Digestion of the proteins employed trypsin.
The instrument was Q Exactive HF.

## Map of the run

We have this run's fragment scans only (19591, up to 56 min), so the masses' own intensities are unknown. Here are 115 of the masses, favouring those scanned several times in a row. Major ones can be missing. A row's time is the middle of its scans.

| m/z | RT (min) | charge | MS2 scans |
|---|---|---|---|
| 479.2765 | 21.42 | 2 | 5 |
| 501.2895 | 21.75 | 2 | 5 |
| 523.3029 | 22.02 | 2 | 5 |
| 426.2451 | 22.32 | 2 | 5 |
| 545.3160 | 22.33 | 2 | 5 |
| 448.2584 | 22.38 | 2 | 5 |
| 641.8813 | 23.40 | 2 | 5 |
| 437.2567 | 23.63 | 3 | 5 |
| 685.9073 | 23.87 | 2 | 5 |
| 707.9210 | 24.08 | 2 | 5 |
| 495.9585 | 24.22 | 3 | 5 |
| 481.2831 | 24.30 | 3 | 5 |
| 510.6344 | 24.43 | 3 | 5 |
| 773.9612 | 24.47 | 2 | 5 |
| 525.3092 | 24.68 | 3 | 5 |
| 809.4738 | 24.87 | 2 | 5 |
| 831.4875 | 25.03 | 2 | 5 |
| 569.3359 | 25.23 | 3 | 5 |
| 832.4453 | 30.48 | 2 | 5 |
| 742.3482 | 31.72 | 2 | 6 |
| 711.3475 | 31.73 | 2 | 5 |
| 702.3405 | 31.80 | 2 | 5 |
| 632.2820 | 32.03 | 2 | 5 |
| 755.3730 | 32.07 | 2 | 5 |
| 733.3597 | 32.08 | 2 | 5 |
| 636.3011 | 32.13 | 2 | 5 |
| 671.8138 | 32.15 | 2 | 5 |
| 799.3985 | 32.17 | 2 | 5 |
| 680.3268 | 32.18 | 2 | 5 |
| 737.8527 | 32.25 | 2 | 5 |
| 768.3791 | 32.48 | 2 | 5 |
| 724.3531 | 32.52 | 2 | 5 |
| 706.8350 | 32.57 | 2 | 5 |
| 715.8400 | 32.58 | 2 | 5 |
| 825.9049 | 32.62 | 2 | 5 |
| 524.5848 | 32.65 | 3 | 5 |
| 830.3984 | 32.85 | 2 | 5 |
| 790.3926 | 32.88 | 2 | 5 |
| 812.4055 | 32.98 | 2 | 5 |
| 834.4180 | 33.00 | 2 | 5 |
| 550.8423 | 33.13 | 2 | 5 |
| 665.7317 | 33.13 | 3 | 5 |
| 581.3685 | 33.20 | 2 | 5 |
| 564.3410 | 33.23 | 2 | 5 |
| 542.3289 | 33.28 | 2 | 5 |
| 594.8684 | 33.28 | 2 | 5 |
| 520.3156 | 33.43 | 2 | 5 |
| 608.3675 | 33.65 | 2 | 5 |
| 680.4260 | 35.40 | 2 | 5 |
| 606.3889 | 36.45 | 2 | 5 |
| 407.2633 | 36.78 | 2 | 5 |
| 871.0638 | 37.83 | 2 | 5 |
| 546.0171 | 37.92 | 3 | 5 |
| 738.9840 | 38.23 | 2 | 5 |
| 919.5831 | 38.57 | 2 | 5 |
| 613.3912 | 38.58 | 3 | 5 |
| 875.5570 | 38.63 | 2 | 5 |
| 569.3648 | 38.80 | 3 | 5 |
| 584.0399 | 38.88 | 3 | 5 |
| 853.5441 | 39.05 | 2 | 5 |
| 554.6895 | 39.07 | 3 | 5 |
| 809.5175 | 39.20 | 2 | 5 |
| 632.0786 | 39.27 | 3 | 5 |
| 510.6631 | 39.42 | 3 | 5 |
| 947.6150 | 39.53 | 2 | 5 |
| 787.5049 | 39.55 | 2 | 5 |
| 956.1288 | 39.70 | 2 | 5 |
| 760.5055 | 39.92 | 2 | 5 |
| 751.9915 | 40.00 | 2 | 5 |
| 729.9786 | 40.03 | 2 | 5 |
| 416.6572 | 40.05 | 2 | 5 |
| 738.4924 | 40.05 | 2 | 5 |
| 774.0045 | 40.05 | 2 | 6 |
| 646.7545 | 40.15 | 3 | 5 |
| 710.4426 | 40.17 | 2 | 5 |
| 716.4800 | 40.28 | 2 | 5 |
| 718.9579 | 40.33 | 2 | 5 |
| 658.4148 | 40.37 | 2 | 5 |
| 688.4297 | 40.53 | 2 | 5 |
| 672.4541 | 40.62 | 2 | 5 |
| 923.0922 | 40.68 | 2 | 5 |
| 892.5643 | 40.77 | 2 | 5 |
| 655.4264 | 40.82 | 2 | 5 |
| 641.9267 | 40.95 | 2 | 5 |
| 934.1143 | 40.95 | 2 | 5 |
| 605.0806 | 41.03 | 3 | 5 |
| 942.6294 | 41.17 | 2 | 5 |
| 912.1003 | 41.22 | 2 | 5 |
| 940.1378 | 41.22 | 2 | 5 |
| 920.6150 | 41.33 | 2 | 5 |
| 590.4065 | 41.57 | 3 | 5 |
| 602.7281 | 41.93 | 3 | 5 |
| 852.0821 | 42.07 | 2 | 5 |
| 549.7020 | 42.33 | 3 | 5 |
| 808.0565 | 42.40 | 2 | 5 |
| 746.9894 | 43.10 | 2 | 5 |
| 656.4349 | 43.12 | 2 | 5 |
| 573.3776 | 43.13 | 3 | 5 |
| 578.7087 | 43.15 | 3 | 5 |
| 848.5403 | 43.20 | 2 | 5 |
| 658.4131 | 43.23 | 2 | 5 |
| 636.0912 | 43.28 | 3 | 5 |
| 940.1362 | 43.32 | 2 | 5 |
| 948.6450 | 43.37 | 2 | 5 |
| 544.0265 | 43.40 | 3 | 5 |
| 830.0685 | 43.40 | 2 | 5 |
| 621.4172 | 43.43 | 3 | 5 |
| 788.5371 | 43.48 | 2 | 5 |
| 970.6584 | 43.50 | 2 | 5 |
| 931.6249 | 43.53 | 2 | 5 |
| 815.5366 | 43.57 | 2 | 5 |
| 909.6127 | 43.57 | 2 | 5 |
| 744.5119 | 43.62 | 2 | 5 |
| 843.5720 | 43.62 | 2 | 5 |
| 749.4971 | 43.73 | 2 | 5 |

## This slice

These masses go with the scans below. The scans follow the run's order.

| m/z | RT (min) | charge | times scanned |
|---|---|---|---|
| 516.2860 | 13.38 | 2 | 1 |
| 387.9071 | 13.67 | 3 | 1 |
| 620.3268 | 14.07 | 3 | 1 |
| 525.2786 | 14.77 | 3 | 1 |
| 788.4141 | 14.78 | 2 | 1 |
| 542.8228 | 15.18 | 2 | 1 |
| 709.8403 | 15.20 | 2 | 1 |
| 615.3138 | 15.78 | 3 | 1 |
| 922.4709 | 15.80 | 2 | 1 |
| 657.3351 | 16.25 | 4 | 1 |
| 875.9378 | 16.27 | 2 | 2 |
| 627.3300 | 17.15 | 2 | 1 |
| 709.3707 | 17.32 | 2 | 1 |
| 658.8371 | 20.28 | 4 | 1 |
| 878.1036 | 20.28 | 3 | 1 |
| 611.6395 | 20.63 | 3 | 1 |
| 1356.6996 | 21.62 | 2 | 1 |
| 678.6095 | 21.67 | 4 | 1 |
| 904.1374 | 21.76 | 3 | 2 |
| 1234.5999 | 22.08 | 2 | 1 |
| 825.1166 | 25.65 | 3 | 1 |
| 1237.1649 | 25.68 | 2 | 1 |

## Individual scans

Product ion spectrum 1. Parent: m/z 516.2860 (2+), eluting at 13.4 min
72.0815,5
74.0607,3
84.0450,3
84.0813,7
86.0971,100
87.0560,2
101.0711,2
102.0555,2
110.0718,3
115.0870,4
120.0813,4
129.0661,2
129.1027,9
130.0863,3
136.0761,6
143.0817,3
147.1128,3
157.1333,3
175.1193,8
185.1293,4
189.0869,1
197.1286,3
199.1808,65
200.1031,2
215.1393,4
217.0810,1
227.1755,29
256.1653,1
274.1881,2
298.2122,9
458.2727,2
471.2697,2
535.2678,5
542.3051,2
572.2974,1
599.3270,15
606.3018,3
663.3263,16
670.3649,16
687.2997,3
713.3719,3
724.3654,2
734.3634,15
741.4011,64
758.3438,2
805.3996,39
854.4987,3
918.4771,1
Fragment annotation:
- 86.0971: immonium L/I
- 199.1808: a2
- 741.4011: y8-CH4SO
- 805.3996: y8
- 227.1755: b2
- 670.3649: y7-CH4SO
- 663.3263: y6
- 734.3634: y7
- 599.3270: y6-CH4SO
- 298.2122: b3
- 175.1193: y1
- 72.0815: immonium V
- 535.2678: y4
- 115.0870: internal AA-CO
- 185.1293: internal IA
- 157.1333: internal IA-CO
- 143.0817: internal AA
- 606.3018: y5
- 542.3051: y5-CH4SO
- 101.0711: internal AG-CO
- 471.2697: y4-CH4SO
- 129.0661: internal AG
- 200.1031: internal AAG
- 87.0560: immonium N
- 274.1881: y2
- 918.4771: y9
- 256.1653: internal IAA
First choice: IIAAGANM(ox)VR
Confidence: 99%
Lower-ranked matches: none in contention

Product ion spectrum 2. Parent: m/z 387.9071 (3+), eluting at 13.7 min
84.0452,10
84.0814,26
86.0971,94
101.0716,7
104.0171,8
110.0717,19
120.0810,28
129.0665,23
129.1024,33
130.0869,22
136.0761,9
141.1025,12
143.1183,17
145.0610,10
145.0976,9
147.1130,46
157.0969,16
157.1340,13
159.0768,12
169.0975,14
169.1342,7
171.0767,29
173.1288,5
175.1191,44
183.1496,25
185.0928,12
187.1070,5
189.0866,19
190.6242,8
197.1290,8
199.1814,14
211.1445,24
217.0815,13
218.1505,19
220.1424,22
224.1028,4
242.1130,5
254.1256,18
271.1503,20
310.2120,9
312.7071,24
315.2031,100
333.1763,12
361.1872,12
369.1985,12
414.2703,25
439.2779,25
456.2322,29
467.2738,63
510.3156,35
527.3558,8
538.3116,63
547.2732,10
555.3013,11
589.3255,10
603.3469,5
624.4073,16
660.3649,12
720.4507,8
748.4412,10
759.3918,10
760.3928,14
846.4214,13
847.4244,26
Fragment annotation:
- 315.2031: y3
- 86.0971: immonium L/I
- 538.3116: b5
- 467.2738: b4
- 147.1130: y1
- 510.3156: a5
- 129.1024: y1-H2O
- 84.0814: immonium K-NH3
- 439.2779: a4
- 414.2703: y4
- 183.1496: internal PL-CO
- 211.1445: internal PL
- 312.7071: y6^2
- 130.0869: y1-NH3
- 271.1503: b2
- 218.1505: y2
- 254.1256: b2-NH3
- 624.4073: y6
- 169.0975: internal AP
- 141.1025: internal AP-CO
- 748.4412: b7
- 310.2120: internal PLV
- 720.4507: a7
- 197.1290: internal PV
- 527.3558: y5
- 169.1342: internal PV-CO
First choice: NRPVAPLVPAK
Confidence: 99%
Lower-ranked matches: none in contention

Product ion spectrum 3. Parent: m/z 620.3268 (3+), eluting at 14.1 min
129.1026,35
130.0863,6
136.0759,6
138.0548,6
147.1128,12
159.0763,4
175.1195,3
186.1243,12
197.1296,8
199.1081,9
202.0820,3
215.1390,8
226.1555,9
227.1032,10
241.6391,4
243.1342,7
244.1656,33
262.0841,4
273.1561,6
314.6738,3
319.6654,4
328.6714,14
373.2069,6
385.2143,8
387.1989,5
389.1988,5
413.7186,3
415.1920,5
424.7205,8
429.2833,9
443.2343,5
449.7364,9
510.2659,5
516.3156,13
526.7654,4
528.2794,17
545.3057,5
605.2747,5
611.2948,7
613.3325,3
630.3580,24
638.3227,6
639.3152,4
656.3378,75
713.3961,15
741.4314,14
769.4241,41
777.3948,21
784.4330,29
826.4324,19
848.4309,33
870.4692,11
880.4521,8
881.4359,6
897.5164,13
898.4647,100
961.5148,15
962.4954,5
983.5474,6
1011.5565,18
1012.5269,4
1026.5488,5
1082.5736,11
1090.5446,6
Fragment annotation:
- 898.4647: b7
- 656.3378: b5
- 769.4241: b6
- 129.1026: y1-H2O
- 848.4309: y8
- 244.1656: y2
- 784.4330: y8-CH4SO
- 630.3580: y6
- 777.3948: y7
- 1011.5565: b8
- 528.2794: b4
- 713.3961: y7-CH4SO
- 961.5148: y9
- 741.4314: a6
- 328.6714: b5^2
- 516.3156: y5
- 897.5164: y9-CH4SO
- 147.1128: y1
- 186.1243: internal GK
- 870.4692: a7
- 226.1555: y2-H2O
- 449.7364: b7^2
- 429.2833: y4
- 880.4521: b7-H2O
- 215.1390: internal EI-CO
- 385.2143: b6^2
- 424.7205: y8^2
- 243.1342: internal EI
- 130.0863: y1-NH3
- 273.1561: internal SGK
- 638.3227: b5-H2O
- 983.5474: a8
- 881.4359: b7-NH3
- 510.2659: b4-H2O
- 415.1920: b3
- 387.1989: a3
- 389.1988: y7^2
- 639.3152: b5-NH3
- 319.6654: b5-H2O^2
- 262.0841: internal M(ox)N
- 613.3325: y6-NH3
- 202.0820: internal NS
First choice: EREIQIEIAM(ox)NSGKPK
Confidence: 99%
Lower-ranked matches: none in contention

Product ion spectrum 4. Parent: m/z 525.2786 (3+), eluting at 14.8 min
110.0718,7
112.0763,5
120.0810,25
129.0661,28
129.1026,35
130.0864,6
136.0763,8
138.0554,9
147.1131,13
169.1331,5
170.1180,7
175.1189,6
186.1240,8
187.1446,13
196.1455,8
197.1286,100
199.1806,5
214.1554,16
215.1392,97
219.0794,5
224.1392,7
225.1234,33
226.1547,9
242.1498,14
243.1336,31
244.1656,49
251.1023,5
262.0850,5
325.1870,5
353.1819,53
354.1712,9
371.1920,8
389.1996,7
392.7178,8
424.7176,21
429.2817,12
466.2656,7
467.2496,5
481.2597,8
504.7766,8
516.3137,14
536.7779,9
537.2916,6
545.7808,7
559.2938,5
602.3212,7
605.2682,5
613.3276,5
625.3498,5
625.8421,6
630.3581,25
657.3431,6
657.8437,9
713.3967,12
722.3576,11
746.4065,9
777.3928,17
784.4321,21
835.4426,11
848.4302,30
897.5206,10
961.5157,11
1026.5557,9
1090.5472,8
Compared with scan 3, the neutral mass is about 285.14 Da lighter. Shared peaks include scan 3's y4, y5, y6, y7, y7^2, y8, y8^2 and y9. Shifted by that mass: scan 3's b4 to 243.1336 (b2 here), b5 to 371.1920 (b3 here).
Fragment annotation:
- 215.1392: a2
- 353.1819: b3-H2O
- 244.1656: y2
- 129.1026: y1-H2O
- 225.1234: b2-H2O
- 243.1336: b2
- 848.4302: y8
- 630.3581: y6
- 784.4321: y8-CH4SO
- 424.7176: y8^2
- 777.3928: y7
- 214.1554: internal IQ-CO
- 242.1498: internal IQ
- 516.3137: y5
- 147.1131: y1
- 713.3967: y7-CH4SO
- 429.2817: y4
- 961.5157: y9
- 897.5206: y9-CH4SO
- 226.1547: y2-H2O
- 657.8437: y12-NH3^2
- 536.7779: y10-H2O^2
- 1026.5557: y10-CH4SO
- 371.1920: b3
- 1090.5472: y10
- 392.7178: y8-CH4SO^2
- 186.1240: internal GK
- 481.2597: y9^2
- 545.7808: y10^2
- 389.1996: y7^2
- 602.3212: y11^2
- 466.2656: b4-H2O
- 657.3431: y12-H2O^2
- 130.0864: y1-NH3
- 467.2496: b4-NH3
- 262.0850: internal M(ox)N
- 219.0794: internal AM(ox)
First choice: EIQIEIAM(ox)NSGKPK
Confidence: 99%
Lower-ranked matches: none in contention

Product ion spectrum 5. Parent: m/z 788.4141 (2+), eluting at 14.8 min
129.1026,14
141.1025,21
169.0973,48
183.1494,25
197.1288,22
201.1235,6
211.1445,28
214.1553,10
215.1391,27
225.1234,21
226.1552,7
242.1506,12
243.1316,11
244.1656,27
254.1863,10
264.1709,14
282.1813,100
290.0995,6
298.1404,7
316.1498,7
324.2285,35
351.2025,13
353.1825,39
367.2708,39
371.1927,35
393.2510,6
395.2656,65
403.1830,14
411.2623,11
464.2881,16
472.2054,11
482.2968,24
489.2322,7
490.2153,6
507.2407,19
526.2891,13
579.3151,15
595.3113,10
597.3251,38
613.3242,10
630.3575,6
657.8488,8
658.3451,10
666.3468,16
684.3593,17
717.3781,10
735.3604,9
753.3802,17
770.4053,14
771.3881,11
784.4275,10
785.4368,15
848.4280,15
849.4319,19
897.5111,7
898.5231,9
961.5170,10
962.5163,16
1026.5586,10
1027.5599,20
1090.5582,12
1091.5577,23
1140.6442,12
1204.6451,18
Fragment annotation:
- 353.1825: b3-H2O
- 371.1927: b3
- 215.1391: a2
- 244.1656: y2
- 1091.5577: y10+i
- 225.1234: b2-H2O
- 1027.5599: y10-CH4SO+i
- 849.4319: y8+i
- 962.5163: y9+i
- 666.3468: y12^2
- 848.4280: y8
- 785.4368: y8-CH4SO+i
- 129.1026: y1-H2O
- 1090.5582: y10
- 243.1316: b2
- 658.3451: y12-NH3^2+i
- 784.4275: y8-CH4SO
- 613.3242: b5
- 961.5170: y9
- 1026.5586: y10-CH4SO
- 595.3113: b5-H2O
- 657.8488: y12-NH3^2
- 226.1552: y2-H2O
- 897.5111: y9-CH4SO
- 630.3575: y6
First choice: EIQIEIAM(ox)NSGKPK at M+2
Confidence: 99%
Lower-ranked matches: none in contention

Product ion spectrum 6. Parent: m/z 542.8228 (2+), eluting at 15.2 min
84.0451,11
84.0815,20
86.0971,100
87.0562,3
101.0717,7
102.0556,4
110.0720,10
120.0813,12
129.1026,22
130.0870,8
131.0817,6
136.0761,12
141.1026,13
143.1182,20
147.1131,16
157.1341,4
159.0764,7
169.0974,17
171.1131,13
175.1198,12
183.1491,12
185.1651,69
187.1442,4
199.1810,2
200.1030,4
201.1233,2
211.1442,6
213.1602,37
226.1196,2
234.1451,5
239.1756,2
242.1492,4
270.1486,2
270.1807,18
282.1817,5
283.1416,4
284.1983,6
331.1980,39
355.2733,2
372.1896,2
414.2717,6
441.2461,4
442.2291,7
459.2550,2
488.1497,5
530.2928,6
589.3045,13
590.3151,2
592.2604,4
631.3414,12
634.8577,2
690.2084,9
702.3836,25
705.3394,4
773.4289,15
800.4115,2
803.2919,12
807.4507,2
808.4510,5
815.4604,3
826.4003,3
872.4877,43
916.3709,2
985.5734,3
Fragment annotation:
- 86.0971: immonium L/I
- 185.1651: a2
- 872.4877: y9
- 331.1980: y3
- 213.1602: b2
- 702.3836: y7
- 129.1026: y1-H2O
- 84.0815: immonium K-NH3
- 143.1182: internal LG-CO
- 270.1807: b3
- 147.1131: y1
- 171.1131: internal LG
- 631.3414: y6
- 84.0451: immonium Q-NH3
- 130.0870: y1-NH3
- 442.2291: y4-NH3
- 101.0717: immonium Q
- 284.1983: internal LGL
- 530.2928: y5
- 234.1451: y2
- 242.1492: internal GLA
- 200.1030: internal AQ
- 441.2461: y4-H2O
- 985.5734: y10
- 815.4604: y8
- 226.1196: internal QP
- 459.2550: y4
- 372.1896: internal ATAQ
First choice: VLGLATAQPSK
Confidence: 99%
Lower-ranked matches: none in contention

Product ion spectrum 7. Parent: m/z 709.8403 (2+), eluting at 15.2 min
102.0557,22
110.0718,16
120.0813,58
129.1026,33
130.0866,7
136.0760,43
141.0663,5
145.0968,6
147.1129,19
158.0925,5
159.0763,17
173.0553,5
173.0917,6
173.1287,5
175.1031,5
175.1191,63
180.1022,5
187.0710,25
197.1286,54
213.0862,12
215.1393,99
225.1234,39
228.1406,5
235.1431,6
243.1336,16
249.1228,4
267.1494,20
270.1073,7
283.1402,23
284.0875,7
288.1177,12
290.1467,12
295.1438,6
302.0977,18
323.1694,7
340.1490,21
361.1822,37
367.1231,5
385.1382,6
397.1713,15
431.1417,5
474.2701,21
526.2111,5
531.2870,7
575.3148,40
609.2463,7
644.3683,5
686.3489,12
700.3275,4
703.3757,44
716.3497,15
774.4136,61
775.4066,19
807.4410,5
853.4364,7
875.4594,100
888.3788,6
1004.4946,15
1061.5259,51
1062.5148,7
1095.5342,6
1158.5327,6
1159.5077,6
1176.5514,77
Fragment annotation:
- 875.4594: y8
- 215.1393: a2
- 1176.5514: y11
- 175.1191: y1
- 774.4136: y7
- 1061.5259: y10
- 703.3757: y6
- 575.3148: y5
- 225.1234: b2-H2O
- 361.1822: y3
- 187.0710: internal GE
- 102.0557: a1
- 340.1490: b3-H2O
- 474.2701: y4
- 302.0977: internal DGE
- 159.0763: internal GE-CO
- 243.1336: b2
- 397.1713: b4-H2O
- 1004.4946: y9
- 288.1177: internal GET
- 686.3489: y6-NH3
- 290.1467: y2
- 284.0875: internal DGE-H2O
- 270.1073: internal GET-H2O
- 1158.5327: y11-H2O
- 173.0917: internal TA
- 145.0968: internal TA-CO
- 158.0925: y1-NH3
- 526.2111: b5-H2O
- 173.0553: internal DG
First choice: ELDGETAQTIADR
Confidence: 99%
Lower-ranked matches: none in contention

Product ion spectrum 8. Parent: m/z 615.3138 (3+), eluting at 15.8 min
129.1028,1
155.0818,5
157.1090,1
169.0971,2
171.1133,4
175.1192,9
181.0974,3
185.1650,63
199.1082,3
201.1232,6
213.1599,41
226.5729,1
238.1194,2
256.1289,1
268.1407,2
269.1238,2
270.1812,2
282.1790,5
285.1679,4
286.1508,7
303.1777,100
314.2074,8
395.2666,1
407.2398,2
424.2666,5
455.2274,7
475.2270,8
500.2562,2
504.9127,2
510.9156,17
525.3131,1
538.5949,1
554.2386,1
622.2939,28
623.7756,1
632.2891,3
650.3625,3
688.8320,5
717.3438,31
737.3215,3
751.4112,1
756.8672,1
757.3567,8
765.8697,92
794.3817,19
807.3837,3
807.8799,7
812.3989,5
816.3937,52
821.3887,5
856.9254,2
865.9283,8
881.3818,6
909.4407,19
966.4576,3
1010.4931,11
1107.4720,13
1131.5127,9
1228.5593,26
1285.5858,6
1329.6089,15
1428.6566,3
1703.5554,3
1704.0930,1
Fragment annotation:
- 303.1777: y2
- 765.8697: y14^2
- 185.1650: a2
- 816.3937: y15^2
- 213.1599: b2
- 717.3438: y13^2
- 622.2939: y5
- 510.9156: y14^3
- 1107.4720: y10
- 175.1192: y1
- 475.2270: y4
- 314.2074: b3
- 865.9283: y16^2
- 757.3567: y14-NH3^2
- 807.8799: y15-NH3^2
- 286.1508: y2-NH3
- 201.1232: internal VT
- 881.3818: y8
- 424.2666: internal PGIR
- 688.8320: y12^2
- 155.0818: internal PG
- 171.1133: internal GI
- 285.1679: y2-H2O
- 807.3837: y15-H2O^2
- 632.2891: y11^2
- 199.1082: internal TP
- 737.3215: y6
- 650.3625: internal PGIRPE
- 181.0974: internal TP-H2O
- 856.9254: y16-H2O^2
- 238.1194: y4^2
- 157.1090: y1-H2O
- 256.1289: internal TPG
- 554.2386: y10^2
- 756.8672: y14-H2O^2
- 623.7756: y11-NH3^2
First choice: LVTPGIRPEGSDFGDQR
Confidence: 99%
Lower-ranked matches: none in contention

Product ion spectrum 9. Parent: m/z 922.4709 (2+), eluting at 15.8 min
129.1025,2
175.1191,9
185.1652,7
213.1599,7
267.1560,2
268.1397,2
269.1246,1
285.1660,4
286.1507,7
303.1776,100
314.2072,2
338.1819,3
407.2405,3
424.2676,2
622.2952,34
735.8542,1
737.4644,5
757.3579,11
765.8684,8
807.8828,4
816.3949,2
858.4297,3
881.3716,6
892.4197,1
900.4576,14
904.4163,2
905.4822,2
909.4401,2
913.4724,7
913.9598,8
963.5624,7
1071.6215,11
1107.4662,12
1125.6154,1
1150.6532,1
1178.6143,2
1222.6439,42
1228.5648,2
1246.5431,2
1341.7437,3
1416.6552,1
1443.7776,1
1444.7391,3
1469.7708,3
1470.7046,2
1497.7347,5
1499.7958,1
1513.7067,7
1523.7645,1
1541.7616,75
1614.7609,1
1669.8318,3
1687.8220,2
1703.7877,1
The same neutral mass as scan 8, at another charge and at about the same time. Recurring here: that scan's b3, y1, y2, y5, y8, y10, y14^2 and y15^2.
Fragment annotation:
- 303.1776: y2
- 1541.7616: b15
- 1222.6439: b12
- 622.2952: y5
- 1107.4662: y10
- 757.3579: y14-NH3^2
- 175.1191: y1
- 913.9598: p-NH3^2
- 765.8684: y14^2
- 185.1652: a2
- 913.4724: p-H2O^2
- 213.1599: b2
- 1513.7067: y14-NH3
- 963.5624: b9
- 286.1507: y2-NH3
- 881.3716: y8
- 737.4644: b7
- 807.8828: y15-NH3^2
- 285.1660: y2-H2O
- 1669.8318: b16
- 1246.5431: y11-NH3
- 314.2072: b3
- 424.2676: internal PGIR
- 816.3949: y15^2
- 1614.7609: y15-NH3
- 1416.6552: y13-NH3
First choice: LVTPGIRPEGSDFGDQR
Confidence: 90%
Lower-ranked matches: none in contention

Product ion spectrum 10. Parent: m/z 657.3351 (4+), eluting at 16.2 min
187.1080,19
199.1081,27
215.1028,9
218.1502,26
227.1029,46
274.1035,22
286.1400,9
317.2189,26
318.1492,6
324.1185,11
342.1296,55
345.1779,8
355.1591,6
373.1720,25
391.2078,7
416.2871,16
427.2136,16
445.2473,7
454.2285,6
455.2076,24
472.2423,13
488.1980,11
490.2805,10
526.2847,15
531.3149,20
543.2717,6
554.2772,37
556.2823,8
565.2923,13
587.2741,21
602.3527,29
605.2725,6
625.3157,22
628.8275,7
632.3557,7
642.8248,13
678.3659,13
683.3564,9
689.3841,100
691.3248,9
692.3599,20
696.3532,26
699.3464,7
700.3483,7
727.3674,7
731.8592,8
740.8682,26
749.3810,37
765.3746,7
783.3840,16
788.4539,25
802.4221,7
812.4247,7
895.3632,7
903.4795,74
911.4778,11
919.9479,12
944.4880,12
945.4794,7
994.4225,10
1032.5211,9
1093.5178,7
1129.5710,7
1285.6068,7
Fragment annotation:
- 554.2772: b5
- 317.2189: y3
- 218.1502: y2
- 696.3532: b7
- 455.2076: b4
- 625.3157: b6
- 783.3840: b8
- 427.2136: a4
- 416.2871: y4
- 526.2847: a5
- 911.4778: b9
- 490.2805: b5-CH4SO
- 391.2078: b4-CH4SO
- 632.3557: b7-CH4SO
- 765.3746: b8-H2O
- 318.1492: b3
First choice: VAM(ox)HVAASKPDFVNPEDVSAEVVAK
Confidence: 90%
Lower-ranked matches: none in contention

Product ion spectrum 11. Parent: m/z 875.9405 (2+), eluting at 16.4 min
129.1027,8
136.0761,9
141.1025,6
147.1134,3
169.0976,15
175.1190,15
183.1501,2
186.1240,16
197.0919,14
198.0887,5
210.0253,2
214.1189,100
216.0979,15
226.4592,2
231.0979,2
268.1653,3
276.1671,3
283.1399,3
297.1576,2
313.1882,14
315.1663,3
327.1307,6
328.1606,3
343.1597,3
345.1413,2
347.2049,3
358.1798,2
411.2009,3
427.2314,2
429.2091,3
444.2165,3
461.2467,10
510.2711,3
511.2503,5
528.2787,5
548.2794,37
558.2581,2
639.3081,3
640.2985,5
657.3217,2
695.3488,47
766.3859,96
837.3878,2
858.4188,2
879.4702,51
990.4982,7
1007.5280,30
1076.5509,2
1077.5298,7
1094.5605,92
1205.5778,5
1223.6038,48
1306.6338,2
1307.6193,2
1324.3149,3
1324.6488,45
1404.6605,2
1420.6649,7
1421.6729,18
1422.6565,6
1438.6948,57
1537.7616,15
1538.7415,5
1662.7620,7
Fragment annotation:
- 214.1189: b2
- 766.3859: y7
- 1094.5605: y10
- 1438.6948: y13
- 879.4702: y8
- 1223.6038: y11
- 695.3488: y6
- 1324.6488: y12
- 548.2794: y5
- 1007.5280: y9
- 1421.6729: y13-NH3
- 186.1240: a2
- 1537.7616: y14
- 175.1190: y1
- 216.0979: internal NT
- 197.0919: b2-NH3
- 313.1882: b3
- 461.2467: y4
- 1077.5298: y10-NH3
- 990.4982: y9-NH3
- 327.1307: internal NTE-H2O
- 198.0887: internal NT-H2O
- 511.2503: b5-NH3
- 640.2985: b6-NH3
- 528.2787: b5
- 315.1663: internal VNT
- 276.1671: y2
- 429.2091: internal NVNT
- 328.1606: internal NVN
- 444.2165: y4-NH3
- 510.2711: b5-H2O
- 347.2049: y3
- 639.3081: b6-H2O
- 657.3217: b6
- 1076.5509: y10-H2O
- 297.1576: internal VNT-H2O
- 1306.6338: y12-H2O
- 345.1413: internal NTE
- 231.0979: internal TE
- 427.2314: b4
- 1307.6193: y12-NH3
First choice: VNVNTESQIAFSNATR
Confidence: 99%
Lower-ranked matches: none in contention

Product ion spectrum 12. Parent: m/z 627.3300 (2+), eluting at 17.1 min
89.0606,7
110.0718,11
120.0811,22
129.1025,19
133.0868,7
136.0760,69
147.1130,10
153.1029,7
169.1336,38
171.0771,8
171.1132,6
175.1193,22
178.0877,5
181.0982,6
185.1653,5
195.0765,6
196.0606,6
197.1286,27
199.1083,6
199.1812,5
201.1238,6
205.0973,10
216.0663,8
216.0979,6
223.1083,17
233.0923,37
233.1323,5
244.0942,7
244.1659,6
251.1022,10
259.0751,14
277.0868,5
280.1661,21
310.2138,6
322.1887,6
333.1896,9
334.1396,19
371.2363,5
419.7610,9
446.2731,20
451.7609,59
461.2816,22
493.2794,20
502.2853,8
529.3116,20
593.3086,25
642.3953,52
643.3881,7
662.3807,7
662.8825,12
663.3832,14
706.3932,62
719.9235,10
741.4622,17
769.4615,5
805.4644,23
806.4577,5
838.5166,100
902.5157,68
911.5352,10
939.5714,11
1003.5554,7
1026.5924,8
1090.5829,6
Fragment annotation:
- 838.5166: y8-CH4SO
- 136.0760: immonium Y
- 902.5157: y8
- 706.3932: y6
- 451.7609: y8^2
- 642.3953: y6-CH4SO
- 169.1336: internal PV-CO
- 233.0923: b2-H2O
- 197.1286: internal PV
- 593.3086: y5
- 805.4644: y7
- 175.1193: y1
- 493.2794: y9-H2O^2
- 529.3116: y5-CH4SO
- 446.2731: y4
- 334.1396: b3-H2O
- 223.1083: a2
- 741.4622: y7-CH4SO
- 251.1022: b2
- 333.1896: y3
- 419.7610: y8-CH4SO^2
- 502.2853: y9^2
- 1026.5924: y10-CH4SO
- 1003.5554: y9
- 171.1132: internal TP-CO
- 310.2138: internal PVL
- 199.1083: internal TP
- 201.1238: internal LS
- 181.0982: internal TP-H2O
First choice: YSTPVLM(ox)LSAR
Confidence: 99%
Lower-ranked matches: none in contention

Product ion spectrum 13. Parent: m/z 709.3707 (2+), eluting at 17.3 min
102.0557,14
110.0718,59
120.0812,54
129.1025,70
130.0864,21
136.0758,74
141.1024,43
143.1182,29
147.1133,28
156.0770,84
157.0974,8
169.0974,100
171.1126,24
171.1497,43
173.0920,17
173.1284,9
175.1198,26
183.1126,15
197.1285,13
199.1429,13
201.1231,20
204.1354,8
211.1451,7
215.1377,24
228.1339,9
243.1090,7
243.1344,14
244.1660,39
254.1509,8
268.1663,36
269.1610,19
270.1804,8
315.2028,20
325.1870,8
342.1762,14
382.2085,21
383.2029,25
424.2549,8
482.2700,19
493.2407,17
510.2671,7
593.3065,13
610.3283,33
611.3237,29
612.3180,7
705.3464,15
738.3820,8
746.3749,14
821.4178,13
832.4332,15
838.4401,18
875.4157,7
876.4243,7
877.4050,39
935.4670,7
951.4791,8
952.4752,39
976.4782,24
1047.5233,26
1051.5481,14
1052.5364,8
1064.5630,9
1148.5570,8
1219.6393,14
Fragment annotation:
- 129.1025: y1-H2O
- 120.0812: immonium F
- 877.4050: y9
- 244.1660: y2
- 143.1182: a2
- 147.1133: y1
- 1047.5233: y11
- 976.4782: y10
- 171.1126: b2
- 130.0864: y1-NH3
- 315.2028: y3
- 705.3464: y7
- 102.0557: immonium E
- 228.1339: internal AVG
- 1148.5570: y12
- 424.2549: b5-H2O
- 270.1804: b3
First choice: GLVTAVGDEGGFAPK
Confidence: 99%
Lower-ranked matches: none in contention

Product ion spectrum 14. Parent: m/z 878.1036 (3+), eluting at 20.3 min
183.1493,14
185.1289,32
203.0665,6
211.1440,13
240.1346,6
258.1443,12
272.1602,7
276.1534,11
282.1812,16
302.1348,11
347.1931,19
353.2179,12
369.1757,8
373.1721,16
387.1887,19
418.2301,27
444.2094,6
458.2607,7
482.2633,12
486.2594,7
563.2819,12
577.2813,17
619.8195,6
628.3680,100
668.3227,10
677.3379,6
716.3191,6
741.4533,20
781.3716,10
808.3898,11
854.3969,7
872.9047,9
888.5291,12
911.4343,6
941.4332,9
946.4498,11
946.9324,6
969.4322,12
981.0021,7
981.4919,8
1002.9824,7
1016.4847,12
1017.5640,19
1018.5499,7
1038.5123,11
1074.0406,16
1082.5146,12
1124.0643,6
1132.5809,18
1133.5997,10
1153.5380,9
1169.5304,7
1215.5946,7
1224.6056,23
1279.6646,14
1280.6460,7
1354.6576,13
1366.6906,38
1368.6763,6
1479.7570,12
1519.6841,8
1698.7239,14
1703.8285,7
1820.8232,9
Fragment annotation:
- 628.3680: y6
- 1366.6906: y12
- 185.1289: b2
- 418.2301: y4
- 1224.6056: y22^2
- 741.4533: y7
- 347.1931: y3
- 387.1887: b4
- 1017.5640: y9
- 1132.5809: y10
- 577.2813: b11^2
- 1074.0406: y19^2
- 282.1812: internal PLA
- 373.1721: internal DKE
- 1279.6646: y11
- 183.1493: internal LP-CO
- 211.1440: internal LP
- 482.2633: internal PLAAE
- 1016.4847: b10
- 1479.7570: y13
- 353.2179: internal PLAA
- 888.5291: y8
- 258.1443: y2-H2O
- 808.3898: b15^2
- 1038.5123: y18^2
- 946.4498: b17^2
- 302.1348: internal SDV
- 276.1534: y2
- 668.3227: b13-H2O^2
- 872.9047: b16^2
- 1153.5380: b11
- 369.1757: b4-H2O
- 272.1602: b3
- 1215.5946: y22-H2O^2
- 458.2607: a5
- 486.2594: b5
- 981.0021: y17^2
- 1002.9824: b18^2
- 911.4343: b9-H2O
- 444.2094: internal ADKE
- 677.3379: b13^2
- 203.0665: internal SD
First choice: AISDVADKESHLSFDEFLPLAAEK
Confidence: 90%
Lower-ranked matches: none in contention

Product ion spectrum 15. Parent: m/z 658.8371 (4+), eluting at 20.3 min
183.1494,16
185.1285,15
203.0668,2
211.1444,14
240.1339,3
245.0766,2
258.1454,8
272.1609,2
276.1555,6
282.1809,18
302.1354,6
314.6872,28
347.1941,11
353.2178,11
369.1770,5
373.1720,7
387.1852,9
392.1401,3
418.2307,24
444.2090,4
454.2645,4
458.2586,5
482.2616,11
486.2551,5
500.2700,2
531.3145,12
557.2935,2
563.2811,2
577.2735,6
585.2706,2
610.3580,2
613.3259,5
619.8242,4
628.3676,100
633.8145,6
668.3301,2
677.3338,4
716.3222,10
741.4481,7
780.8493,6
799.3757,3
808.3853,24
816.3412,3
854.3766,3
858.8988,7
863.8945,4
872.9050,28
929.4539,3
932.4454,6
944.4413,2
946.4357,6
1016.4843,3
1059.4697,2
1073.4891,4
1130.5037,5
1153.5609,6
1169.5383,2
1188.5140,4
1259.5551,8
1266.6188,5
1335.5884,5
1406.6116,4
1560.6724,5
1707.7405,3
Same neutral mass as scan 14, at another charge and at about the same time. Shared peaks include scan 14's b15^2, b16^2, b17^2, y2, y3, y4, y6 and y7.
Fragment annotation:
- 628.3676: y6
- 872.9050: b16^2
- 314.6872: y6^2
- 418.2307: y4
- 808.3853: b15^2
- 282.1809: internal PLA
- 183.1494: internal LP-CO
- 185.1285: b2
- 211.1444: internal LP
- 531.3145: y5
- 353.2178: internal PLAA
- 482.2616: internal PLAAE
- 347.1941: y3
- 387.1852: b4
- 258.1454: y2-H2O
- 741.4481: y7
- 373.1720: internal DKE
- 577.2735: b11^2
- 946.4357: b17^2
- 302.1354: internal SDV
- 633.8145: b12^2
- 276.1555: y2
- 1153.5609: b11
- 486.2551: b5
- 458.2586: a5
- 1266.6188: b12
- 369.1770: b4-H2O
- 863.8945: b16-H2O^2
- 677.3338: b13^2
- 444.2090: internal ADKE
- 799.3757: b15-H2O^2
- 1016.4843: b10
- 929.4539: b9
- 668.3301: b13-H2O^2
- 500.2700: y9-H2O^2
- 245.0766: internal DE
- 272.1609: b3
- 610.3580: y6-H2O
- 557.2935: b6
- 203.0668: internal SD
First choice: AISDVADKESHLSFDEFLPLAAEK
Confidence: 90%
Lower-ranked matches: none in contention

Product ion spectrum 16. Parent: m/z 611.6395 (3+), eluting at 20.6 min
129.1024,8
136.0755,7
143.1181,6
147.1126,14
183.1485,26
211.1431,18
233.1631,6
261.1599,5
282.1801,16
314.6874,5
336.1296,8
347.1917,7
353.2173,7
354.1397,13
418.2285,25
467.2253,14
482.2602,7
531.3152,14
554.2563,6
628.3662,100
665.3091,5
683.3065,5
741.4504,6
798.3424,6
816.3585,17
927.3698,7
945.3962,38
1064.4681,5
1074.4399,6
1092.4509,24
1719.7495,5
Relative to scan 14, the neutral mass is about 799.39 Da lighter. Shared peaks include that scan's y3, y4, y6 and y7. Shifted by that mass: scan 14's b11 to 354.1397 (b3 here).
Fragment annotation:
- 628.3662: y6
- 945.3962: b8
- 183.1485: internal LP-CO
- 418.2285: y4
- 1092.4509: b9
- 211.1431: internal LP
- 816.3585: b7
- 282.1801: internal PLA
- 147.1126: y1
- 467.2253: b4
- 531.3152: y5
- 354.1397: b3
- 336.1296: b3-H2O
- 129.1024: y1-H2O
- 353.2173: internal PLAA
- 482.2602: internal PLAAE
- 347.1917: y3
- 233.1631: internal FL-CO
- 741.4504: y7
- 798.3424: b7-H2O
- 554.2563: b5
- 1074.4399: b9-H2O
- 314.6874: y6^2
- 683.3065: b6-H2O
- 1064.4681: a9
- 261.1599: internal FL
First choice: ESHLSFDEFLPLAAEK
Confidence: 99%
Lower-ranked matches: none in contention

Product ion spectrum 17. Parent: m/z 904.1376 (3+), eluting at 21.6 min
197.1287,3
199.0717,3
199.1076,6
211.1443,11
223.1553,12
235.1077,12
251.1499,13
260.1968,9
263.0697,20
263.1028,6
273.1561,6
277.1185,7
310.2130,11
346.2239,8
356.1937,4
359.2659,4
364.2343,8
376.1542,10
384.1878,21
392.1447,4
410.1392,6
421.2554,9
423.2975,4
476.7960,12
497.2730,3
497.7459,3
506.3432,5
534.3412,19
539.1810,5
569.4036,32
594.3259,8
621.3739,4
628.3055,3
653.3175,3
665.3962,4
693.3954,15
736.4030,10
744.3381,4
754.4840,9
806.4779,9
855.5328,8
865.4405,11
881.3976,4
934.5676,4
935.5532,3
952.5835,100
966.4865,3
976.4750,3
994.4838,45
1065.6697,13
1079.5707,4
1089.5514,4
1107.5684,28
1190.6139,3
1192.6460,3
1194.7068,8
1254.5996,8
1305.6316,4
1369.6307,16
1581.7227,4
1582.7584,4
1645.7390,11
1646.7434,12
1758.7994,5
Fragment annotation:
- 952.5835: y9
- 994.4838: b9
- 569.4036: y5
- 1107.5684: b10
- 384.1878: internal PTGQ
- 263.0697: internal M(ox)D
- 534.3412: b5
- 1369.6307: b12
- 251.1499: b2
- 1065.6697: y10
- 1646.7434: b14+i
- 235.1077: internal DF-CO
- 476.7960: y9^2
- 223.1553: a2
- 865.4405: b8
- 1645.7390: b14
- 211.1443: internal IP
- 310.2130: internal PLV
- 376.1542: internal IM(ox)D
- 736.4030: b7
- 754.4840: y7
- 421.2554: b4
- 260.1968: y2
- 1254.5996: b11
- 855.5328: y8
- 594.3259: internal PTGQPL
- 364.2343: b3
- 346.2239: b3-H2O
- 1194.7068: y11
- 277.1185: internal FE
- 410.1392: internal M(ox)DF
- 199.1076: internal PT
- 263.1028: internal DF
- 506.3432: a5
- 539.1810: internal M(ox)DFE
- 359.2659: y3
- 621.3739: b6
- 1079.5707: a10
- 934.5676: y9-H2O
- 1089.5514: b10-H2O
- 392.1447: internal DFE
- 423.2975: internal PLVL
- 1305.6316: b12-CH4SO
- 497.7459: b9^2
- 966.4865: a9
- 976.4750: b9-H2O
- 935.5532: y9-NH3
First choice: HIIGISDEEIM(ox)DFEIPTGQPLVLK
Confidence: 99%
Lower-ranked matches: none in contention

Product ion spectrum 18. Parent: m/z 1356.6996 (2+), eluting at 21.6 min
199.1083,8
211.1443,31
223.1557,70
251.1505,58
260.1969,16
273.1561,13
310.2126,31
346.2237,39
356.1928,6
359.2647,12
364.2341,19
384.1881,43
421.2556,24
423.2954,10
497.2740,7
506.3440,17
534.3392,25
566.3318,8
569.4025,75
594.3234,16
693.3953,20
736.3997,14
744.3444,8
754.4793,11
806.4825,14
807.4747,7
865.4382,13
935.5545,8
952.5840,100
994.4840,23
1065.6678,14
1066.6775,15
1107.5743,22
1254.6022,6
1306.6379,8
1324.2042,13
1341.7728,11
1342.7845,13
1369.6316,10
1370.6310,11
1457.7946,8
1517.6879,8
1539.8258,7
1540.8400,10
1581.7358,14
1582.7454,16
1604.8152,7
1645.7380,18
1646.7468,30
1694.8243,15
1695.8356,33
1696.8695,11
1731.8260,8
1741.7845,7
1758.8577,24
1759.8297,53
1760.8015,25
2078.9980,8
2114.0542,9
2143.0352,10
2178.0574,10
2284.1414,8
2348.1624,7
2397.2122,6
Fragment annotation:
- 952.5840: y9
- 569.4025: y5
- 223.1557: a2
- 251.1505: b2
- 384.1881: internal PTGQ
- 346.2237: b3-H2O
- 1695.8356: b15-CH4SO+i
- 211.1443: internal IP
- 310.2126: internal PLV
- 1646.7468: b14+i
- 534.3392: b5
- 421.2556: b4
- 994.4840: b9
- 1107.5743: b10
- 364.2341: b3
- 1645.7380: b14
- 506.3440: a5
- 594.3234: internal PTGQPL
- 1582.7454: b14-CH4SO+i
- 260.1969: y2
- 1694.8243: b15-CH4SO
- 1066.6775: y10+i
- 736.3997: b7
- 1065.6678: y10
- 1581.7358: b14-CH4SO
- 1342.7845: y12+i
- 865.4382: b8
- 359.2647: y3
- 754.4793: y7
- 1370.6310: b12+i
- 1341.7728: y12
- 423.2954: internal PLVL
- 1369.6316: b12
- 935.5545: y9-NH3
- 199.1083: internal PT
- 1254.6022: b11
First choice: HIIGISDEEIM(ox)DFEIPTGQPLVLK at M+2
Confidence: 99%
Lower-ranked matches: none in contention

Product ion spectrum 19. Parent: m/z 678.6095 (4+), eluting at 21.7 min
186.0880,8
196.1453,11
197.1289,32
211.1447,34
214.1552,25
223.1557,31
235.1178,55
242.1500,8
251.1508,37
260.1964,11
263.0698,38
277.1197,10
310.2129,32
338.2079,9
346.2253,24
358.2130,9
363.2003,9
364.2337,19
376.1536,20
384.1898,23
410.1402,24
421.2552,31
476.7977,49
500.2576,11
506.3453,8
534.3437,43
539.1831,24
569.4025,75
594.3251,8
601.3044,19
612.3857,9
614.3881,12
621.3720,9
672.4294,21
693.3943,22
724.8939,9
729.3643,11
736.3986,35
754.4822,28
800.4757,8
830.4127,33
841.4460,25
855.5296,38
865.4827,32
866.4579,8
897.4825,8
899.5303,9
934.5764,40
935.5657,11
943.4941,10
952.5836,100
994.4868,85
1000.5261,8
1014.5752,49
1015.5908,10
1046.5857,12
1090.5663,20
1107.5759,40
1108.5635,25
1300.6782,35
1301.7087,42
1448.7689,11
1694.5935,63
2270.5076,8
Fragment annotation:
- 952.5836: y9
- 994.4868: b9
- 569.4025: y5
- 476.7977: y9^2
- 534.3437: b5
- 934.5764: y9-H2O
- 1107.5759: b10
- 855.5296: y8
- 263.0698: internal M(ox)D
- 251.1508: b2
- 736.3986: b7
- 211.1447: internal IP
- 310.2129: internal PLV
- 421.2552: b4
- 223.1557: a2
- 754.4822: y7
- 346.2253: b3-H2O
- 410.1402: internal M(ox)DF
- 539.1831: internal M(ox)DFE
- 384.1898: internal PTGQ
- 376.1536: internal IM(ox)D
- 364.2337: b3
- 935.5657: y9-NH3
- 260.1964: y2
- 277.1197: internal FE
- 621.3720: b6
- 506.3453: a5
- 186.0880: internal GQ
- 594.3251: internal PTGQPL
First choice: HIIGISDEEIM(ox)DFEIPTGQPLVLK at M+1
Confidence: 99%
Lower-ranked matches: none in contention

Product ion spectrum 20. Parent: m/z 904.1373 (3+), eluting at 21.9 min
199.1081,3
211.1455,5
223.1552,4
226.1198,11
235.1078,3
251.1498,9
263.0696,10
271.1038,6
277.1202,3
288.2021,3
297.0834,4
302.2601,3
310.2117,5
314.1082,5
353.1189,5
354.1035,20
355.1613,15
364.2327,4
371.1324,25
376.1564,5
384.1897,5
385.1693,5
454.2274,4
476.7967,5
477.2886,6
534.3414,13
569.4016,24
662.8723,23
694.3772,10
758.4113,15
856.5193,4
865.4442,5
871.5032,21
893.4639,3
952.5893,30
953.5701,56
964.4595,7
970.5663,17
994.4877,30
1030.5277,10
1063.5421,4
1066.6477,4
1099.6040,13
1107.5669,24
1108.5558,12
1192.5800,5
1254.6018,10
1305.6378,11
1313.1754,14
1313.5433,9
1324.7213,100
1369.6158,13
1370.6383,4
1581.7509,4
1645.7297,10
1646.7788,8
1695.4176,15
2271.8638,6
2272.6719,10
The same precursor as scan 17 and at about the same time. Recurring here: that scan's b9, b10, b11, b12, b14, y5, y9 and y9^2.
Fragment annotation:
- 952.5893: y9
- 994.4877: b9
- 1107.5669: b10
- 569.4016: y5
- 662.8723: y12-NH3^2
- 534.3414: b5
- 1369.6158: b12
- 1305.6378: b12-CH4SO
- 1645.7297: b14
- 1254.6018: b11
- 251.1498: b2
- 865.4442: b8
- 376.1564: internal IM(ox)D
- 310.2117: internal PLV
- 384.1897: internal PTGQ
- 476.7967: y9^2
- 1581.7509: b14-CH4SO
- 364.2327: b3
- 223.1552: a2
First choice: HIIGISDEEIM(ox)DFEIPTGQPLVLK
Confidence: 90%
Lower-ranked matches: none in contention

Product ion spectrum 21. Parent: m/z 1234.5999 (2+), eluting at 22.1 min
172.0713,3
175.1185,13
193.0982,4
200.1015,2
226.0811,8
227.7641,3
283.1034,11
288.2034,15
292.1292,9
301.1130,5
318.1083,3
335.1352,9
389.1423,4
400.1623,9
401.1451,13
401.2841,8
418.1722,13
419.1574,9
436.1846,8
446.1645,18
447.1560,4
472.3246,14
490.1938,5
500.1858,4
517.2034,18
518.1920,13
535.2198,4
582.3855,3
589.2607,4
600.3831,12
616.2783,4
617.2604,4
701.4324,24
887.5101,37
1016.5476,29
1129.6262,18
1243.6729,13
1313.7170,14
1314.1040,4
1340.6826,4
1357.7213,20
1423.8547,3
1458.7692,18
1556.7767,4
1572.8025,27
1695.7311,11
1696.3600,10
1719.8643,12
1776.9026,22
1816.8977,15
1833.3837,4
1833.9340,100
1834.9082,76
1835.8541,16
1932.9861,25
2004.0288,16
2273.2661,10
Fragment annotation:
- 1833.9340: y16
- 887.5101: y7
- 1016.5476: y8
- 1572.8025: y13
- 1932.9861: y17
- 701.4324: y6
- 1776.9026: y15
- 1357.7213: y11
- 1458.7692: y12
- 517.2034: b5-H2O
- 446.1645: b4-H2O
- 1129.6262: y9
- 2004.0288: y18
- 288.2034: y2
- 1816.8977: y16-NH3
- 472.3246: y4
- 1243.6729: y10
- 175.1185: y1
- 518.1920: b5-NH3
- 600.3831: y5
- 1719.8643: y14
- 283.1034: b3-H2O
- 292.1292: internal GYA
- 335.1352: internal NGY
- 226.0811: b2-H2O
- 401.2841: y3
- 301.1130: b3
- 1340.6826: y11-NH3
- 447.1560: b4-NH3
- 616.2783: b6-H2O
- 617.2604: b6-NH3
- 535.2198: b5
- 172.0713: internal NG
- 200.1015: internal QA
First choice: ENGYAVGGFNTNNLEWTQAILR at M+1
Confidence: 99%
Lower-ranked matches: none in contention

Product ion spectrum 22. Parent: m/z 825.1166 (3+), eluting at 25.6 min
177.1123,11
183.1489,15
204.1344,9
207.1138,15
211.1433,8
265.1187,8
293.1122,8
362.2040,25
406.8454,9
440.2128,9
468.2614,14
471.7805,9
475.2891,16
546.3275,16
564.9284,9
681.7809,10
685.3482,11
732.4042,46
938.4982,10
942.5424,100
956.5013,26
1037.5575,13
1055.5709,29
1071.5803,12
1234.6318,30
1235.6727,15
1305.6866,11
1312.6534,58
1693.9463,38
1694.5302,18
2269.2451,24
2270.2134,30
Fragment annotation:
- 942.5424: y9
- 732.4042: y7
- 2270.2134: b22
- 1234.6318: y11
- 1055.5709: b11
- 956.5013: b10
- 362.2040: y4
- 546.3275: y6
- 475.2891: y5
- 183.1489: internal PI-CO
- 468.2614: internal PIWA
- 1037.5575: b11-H2O
- 1071.5803: y10
- 685.3482: b7
- 1305.6866: y12
- 938.4982: b10-H2O
- 471.7805: y9^2
- 440.2128: b5-H2O
- 204.1344: y2
- 211.1433: internal PI
- 293.1122: internal YE
- 265.1187: internal YE-CO
First choice: GLSAEQVASLVLAYEPIWAIGTGK
Confidence: 99%
Lower-ranked matches: none in contention

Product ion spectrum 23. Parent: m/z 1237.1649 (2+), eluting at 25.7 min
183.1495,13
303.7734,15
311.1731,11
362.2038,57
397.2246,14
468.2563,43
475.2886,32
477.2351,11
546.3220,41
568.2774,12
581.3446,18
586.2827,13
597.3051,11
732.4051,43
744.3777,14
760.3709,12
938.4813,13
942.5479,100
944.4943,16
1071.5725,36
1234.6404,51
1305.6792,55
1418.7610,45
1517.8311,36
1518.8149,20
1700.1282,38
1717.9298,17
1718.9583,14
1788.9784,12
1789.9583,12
The same neutral mass as scan 22, at another charge and at about the same time. The peaks in common include that scan's y4, y5, y6, y7, y9, y10, y11 and y12.
Fragment annotation:
- 942.5479: y9
- 362.2038: y4
- 1305.6792: y12
- 1234.6404: y11
- 1418.7610: y13
- 468.2563: internal PIWA
- 732.4051: y7
- 546.3220: y6
- 1517.8311: y14
- 1071.5725: y10
- 475.2886: y5
- 581.3446: internal PIWAI
- 1717.9298: y16
- 397.2246: internal PIW
- 938.4813: b10-H2O
- 586.2827: b6
- 568.2774: b6-H2O
- 1788.9784: y17
- 311.1731: b4-H2O
- 477.2351: internal LAYE
First choice: GLSAEQVASLVLAYEPIWAIGTGK
Confidence: 99%
Lower-ranked matches: none in contention

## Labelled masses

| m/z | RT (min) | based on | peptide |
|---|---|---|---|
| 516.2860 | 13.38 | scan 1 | IIAAGANM(ox)VR |
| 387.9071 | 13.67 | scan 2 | NRPVAPLVPAK |
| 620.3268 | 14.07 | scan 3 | EREIQIEIAM(ox)NSGKPK |
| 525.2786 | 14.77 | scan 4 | EIQIEIAM(ox)NSGKPK |
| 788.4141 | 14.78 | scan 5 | EIQIEIAM(ox)NSGKPK at M+2 |
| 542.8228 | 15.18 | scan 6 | VLGLATAQPSK |
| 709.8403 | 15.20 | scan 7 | ELDGETAQTIADR |
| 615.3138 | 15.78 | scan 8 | LVTPGIRPEGSDFGDQR |
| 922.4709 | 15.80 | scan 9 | LVTPGIRPEGSDFGDQR |
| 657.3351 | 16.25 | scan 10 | VAM(ox)HVAASKPDFVNPEDVSAEVVAK |
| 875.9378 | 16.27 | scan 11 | VNVNTESQIAFSNATR |
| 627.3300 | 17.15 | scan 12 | YSTPVLM(ox)LSAR |
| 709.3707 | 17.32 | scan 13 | GLVTAVGDEGGFAPK |
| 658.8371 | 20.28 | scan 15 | AISDVADKESHLSFDEFLPLAAEK |
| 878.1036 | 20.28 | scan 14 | AISDVADKESHLSFDEFLPLAAEK |
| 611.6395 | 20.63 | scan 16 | ESHLSFDEFLPLAAEK |
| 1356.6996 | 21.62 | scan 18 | HIIGISDEEIM(ox)DFEIPTGQPLVLK at M+2 |
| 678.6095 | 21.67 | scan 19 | HIIGISDEEIM(ox)DFEIPTGQPLVLK at M+1 |
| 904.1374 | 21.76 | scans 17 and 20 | HIIGISDEEIM(ox)DFEIPTGQPLVLK |
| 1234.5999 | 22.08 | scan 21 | ENGYAVGGFNTNNLEWTQAILR at M+1 |
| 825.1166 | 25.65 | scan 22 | GLSAEQVASLVLAYEPIWAIGTGK |
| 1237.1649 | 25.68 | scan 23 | GLSAEQVASLVLAYEPIWAIGTGK |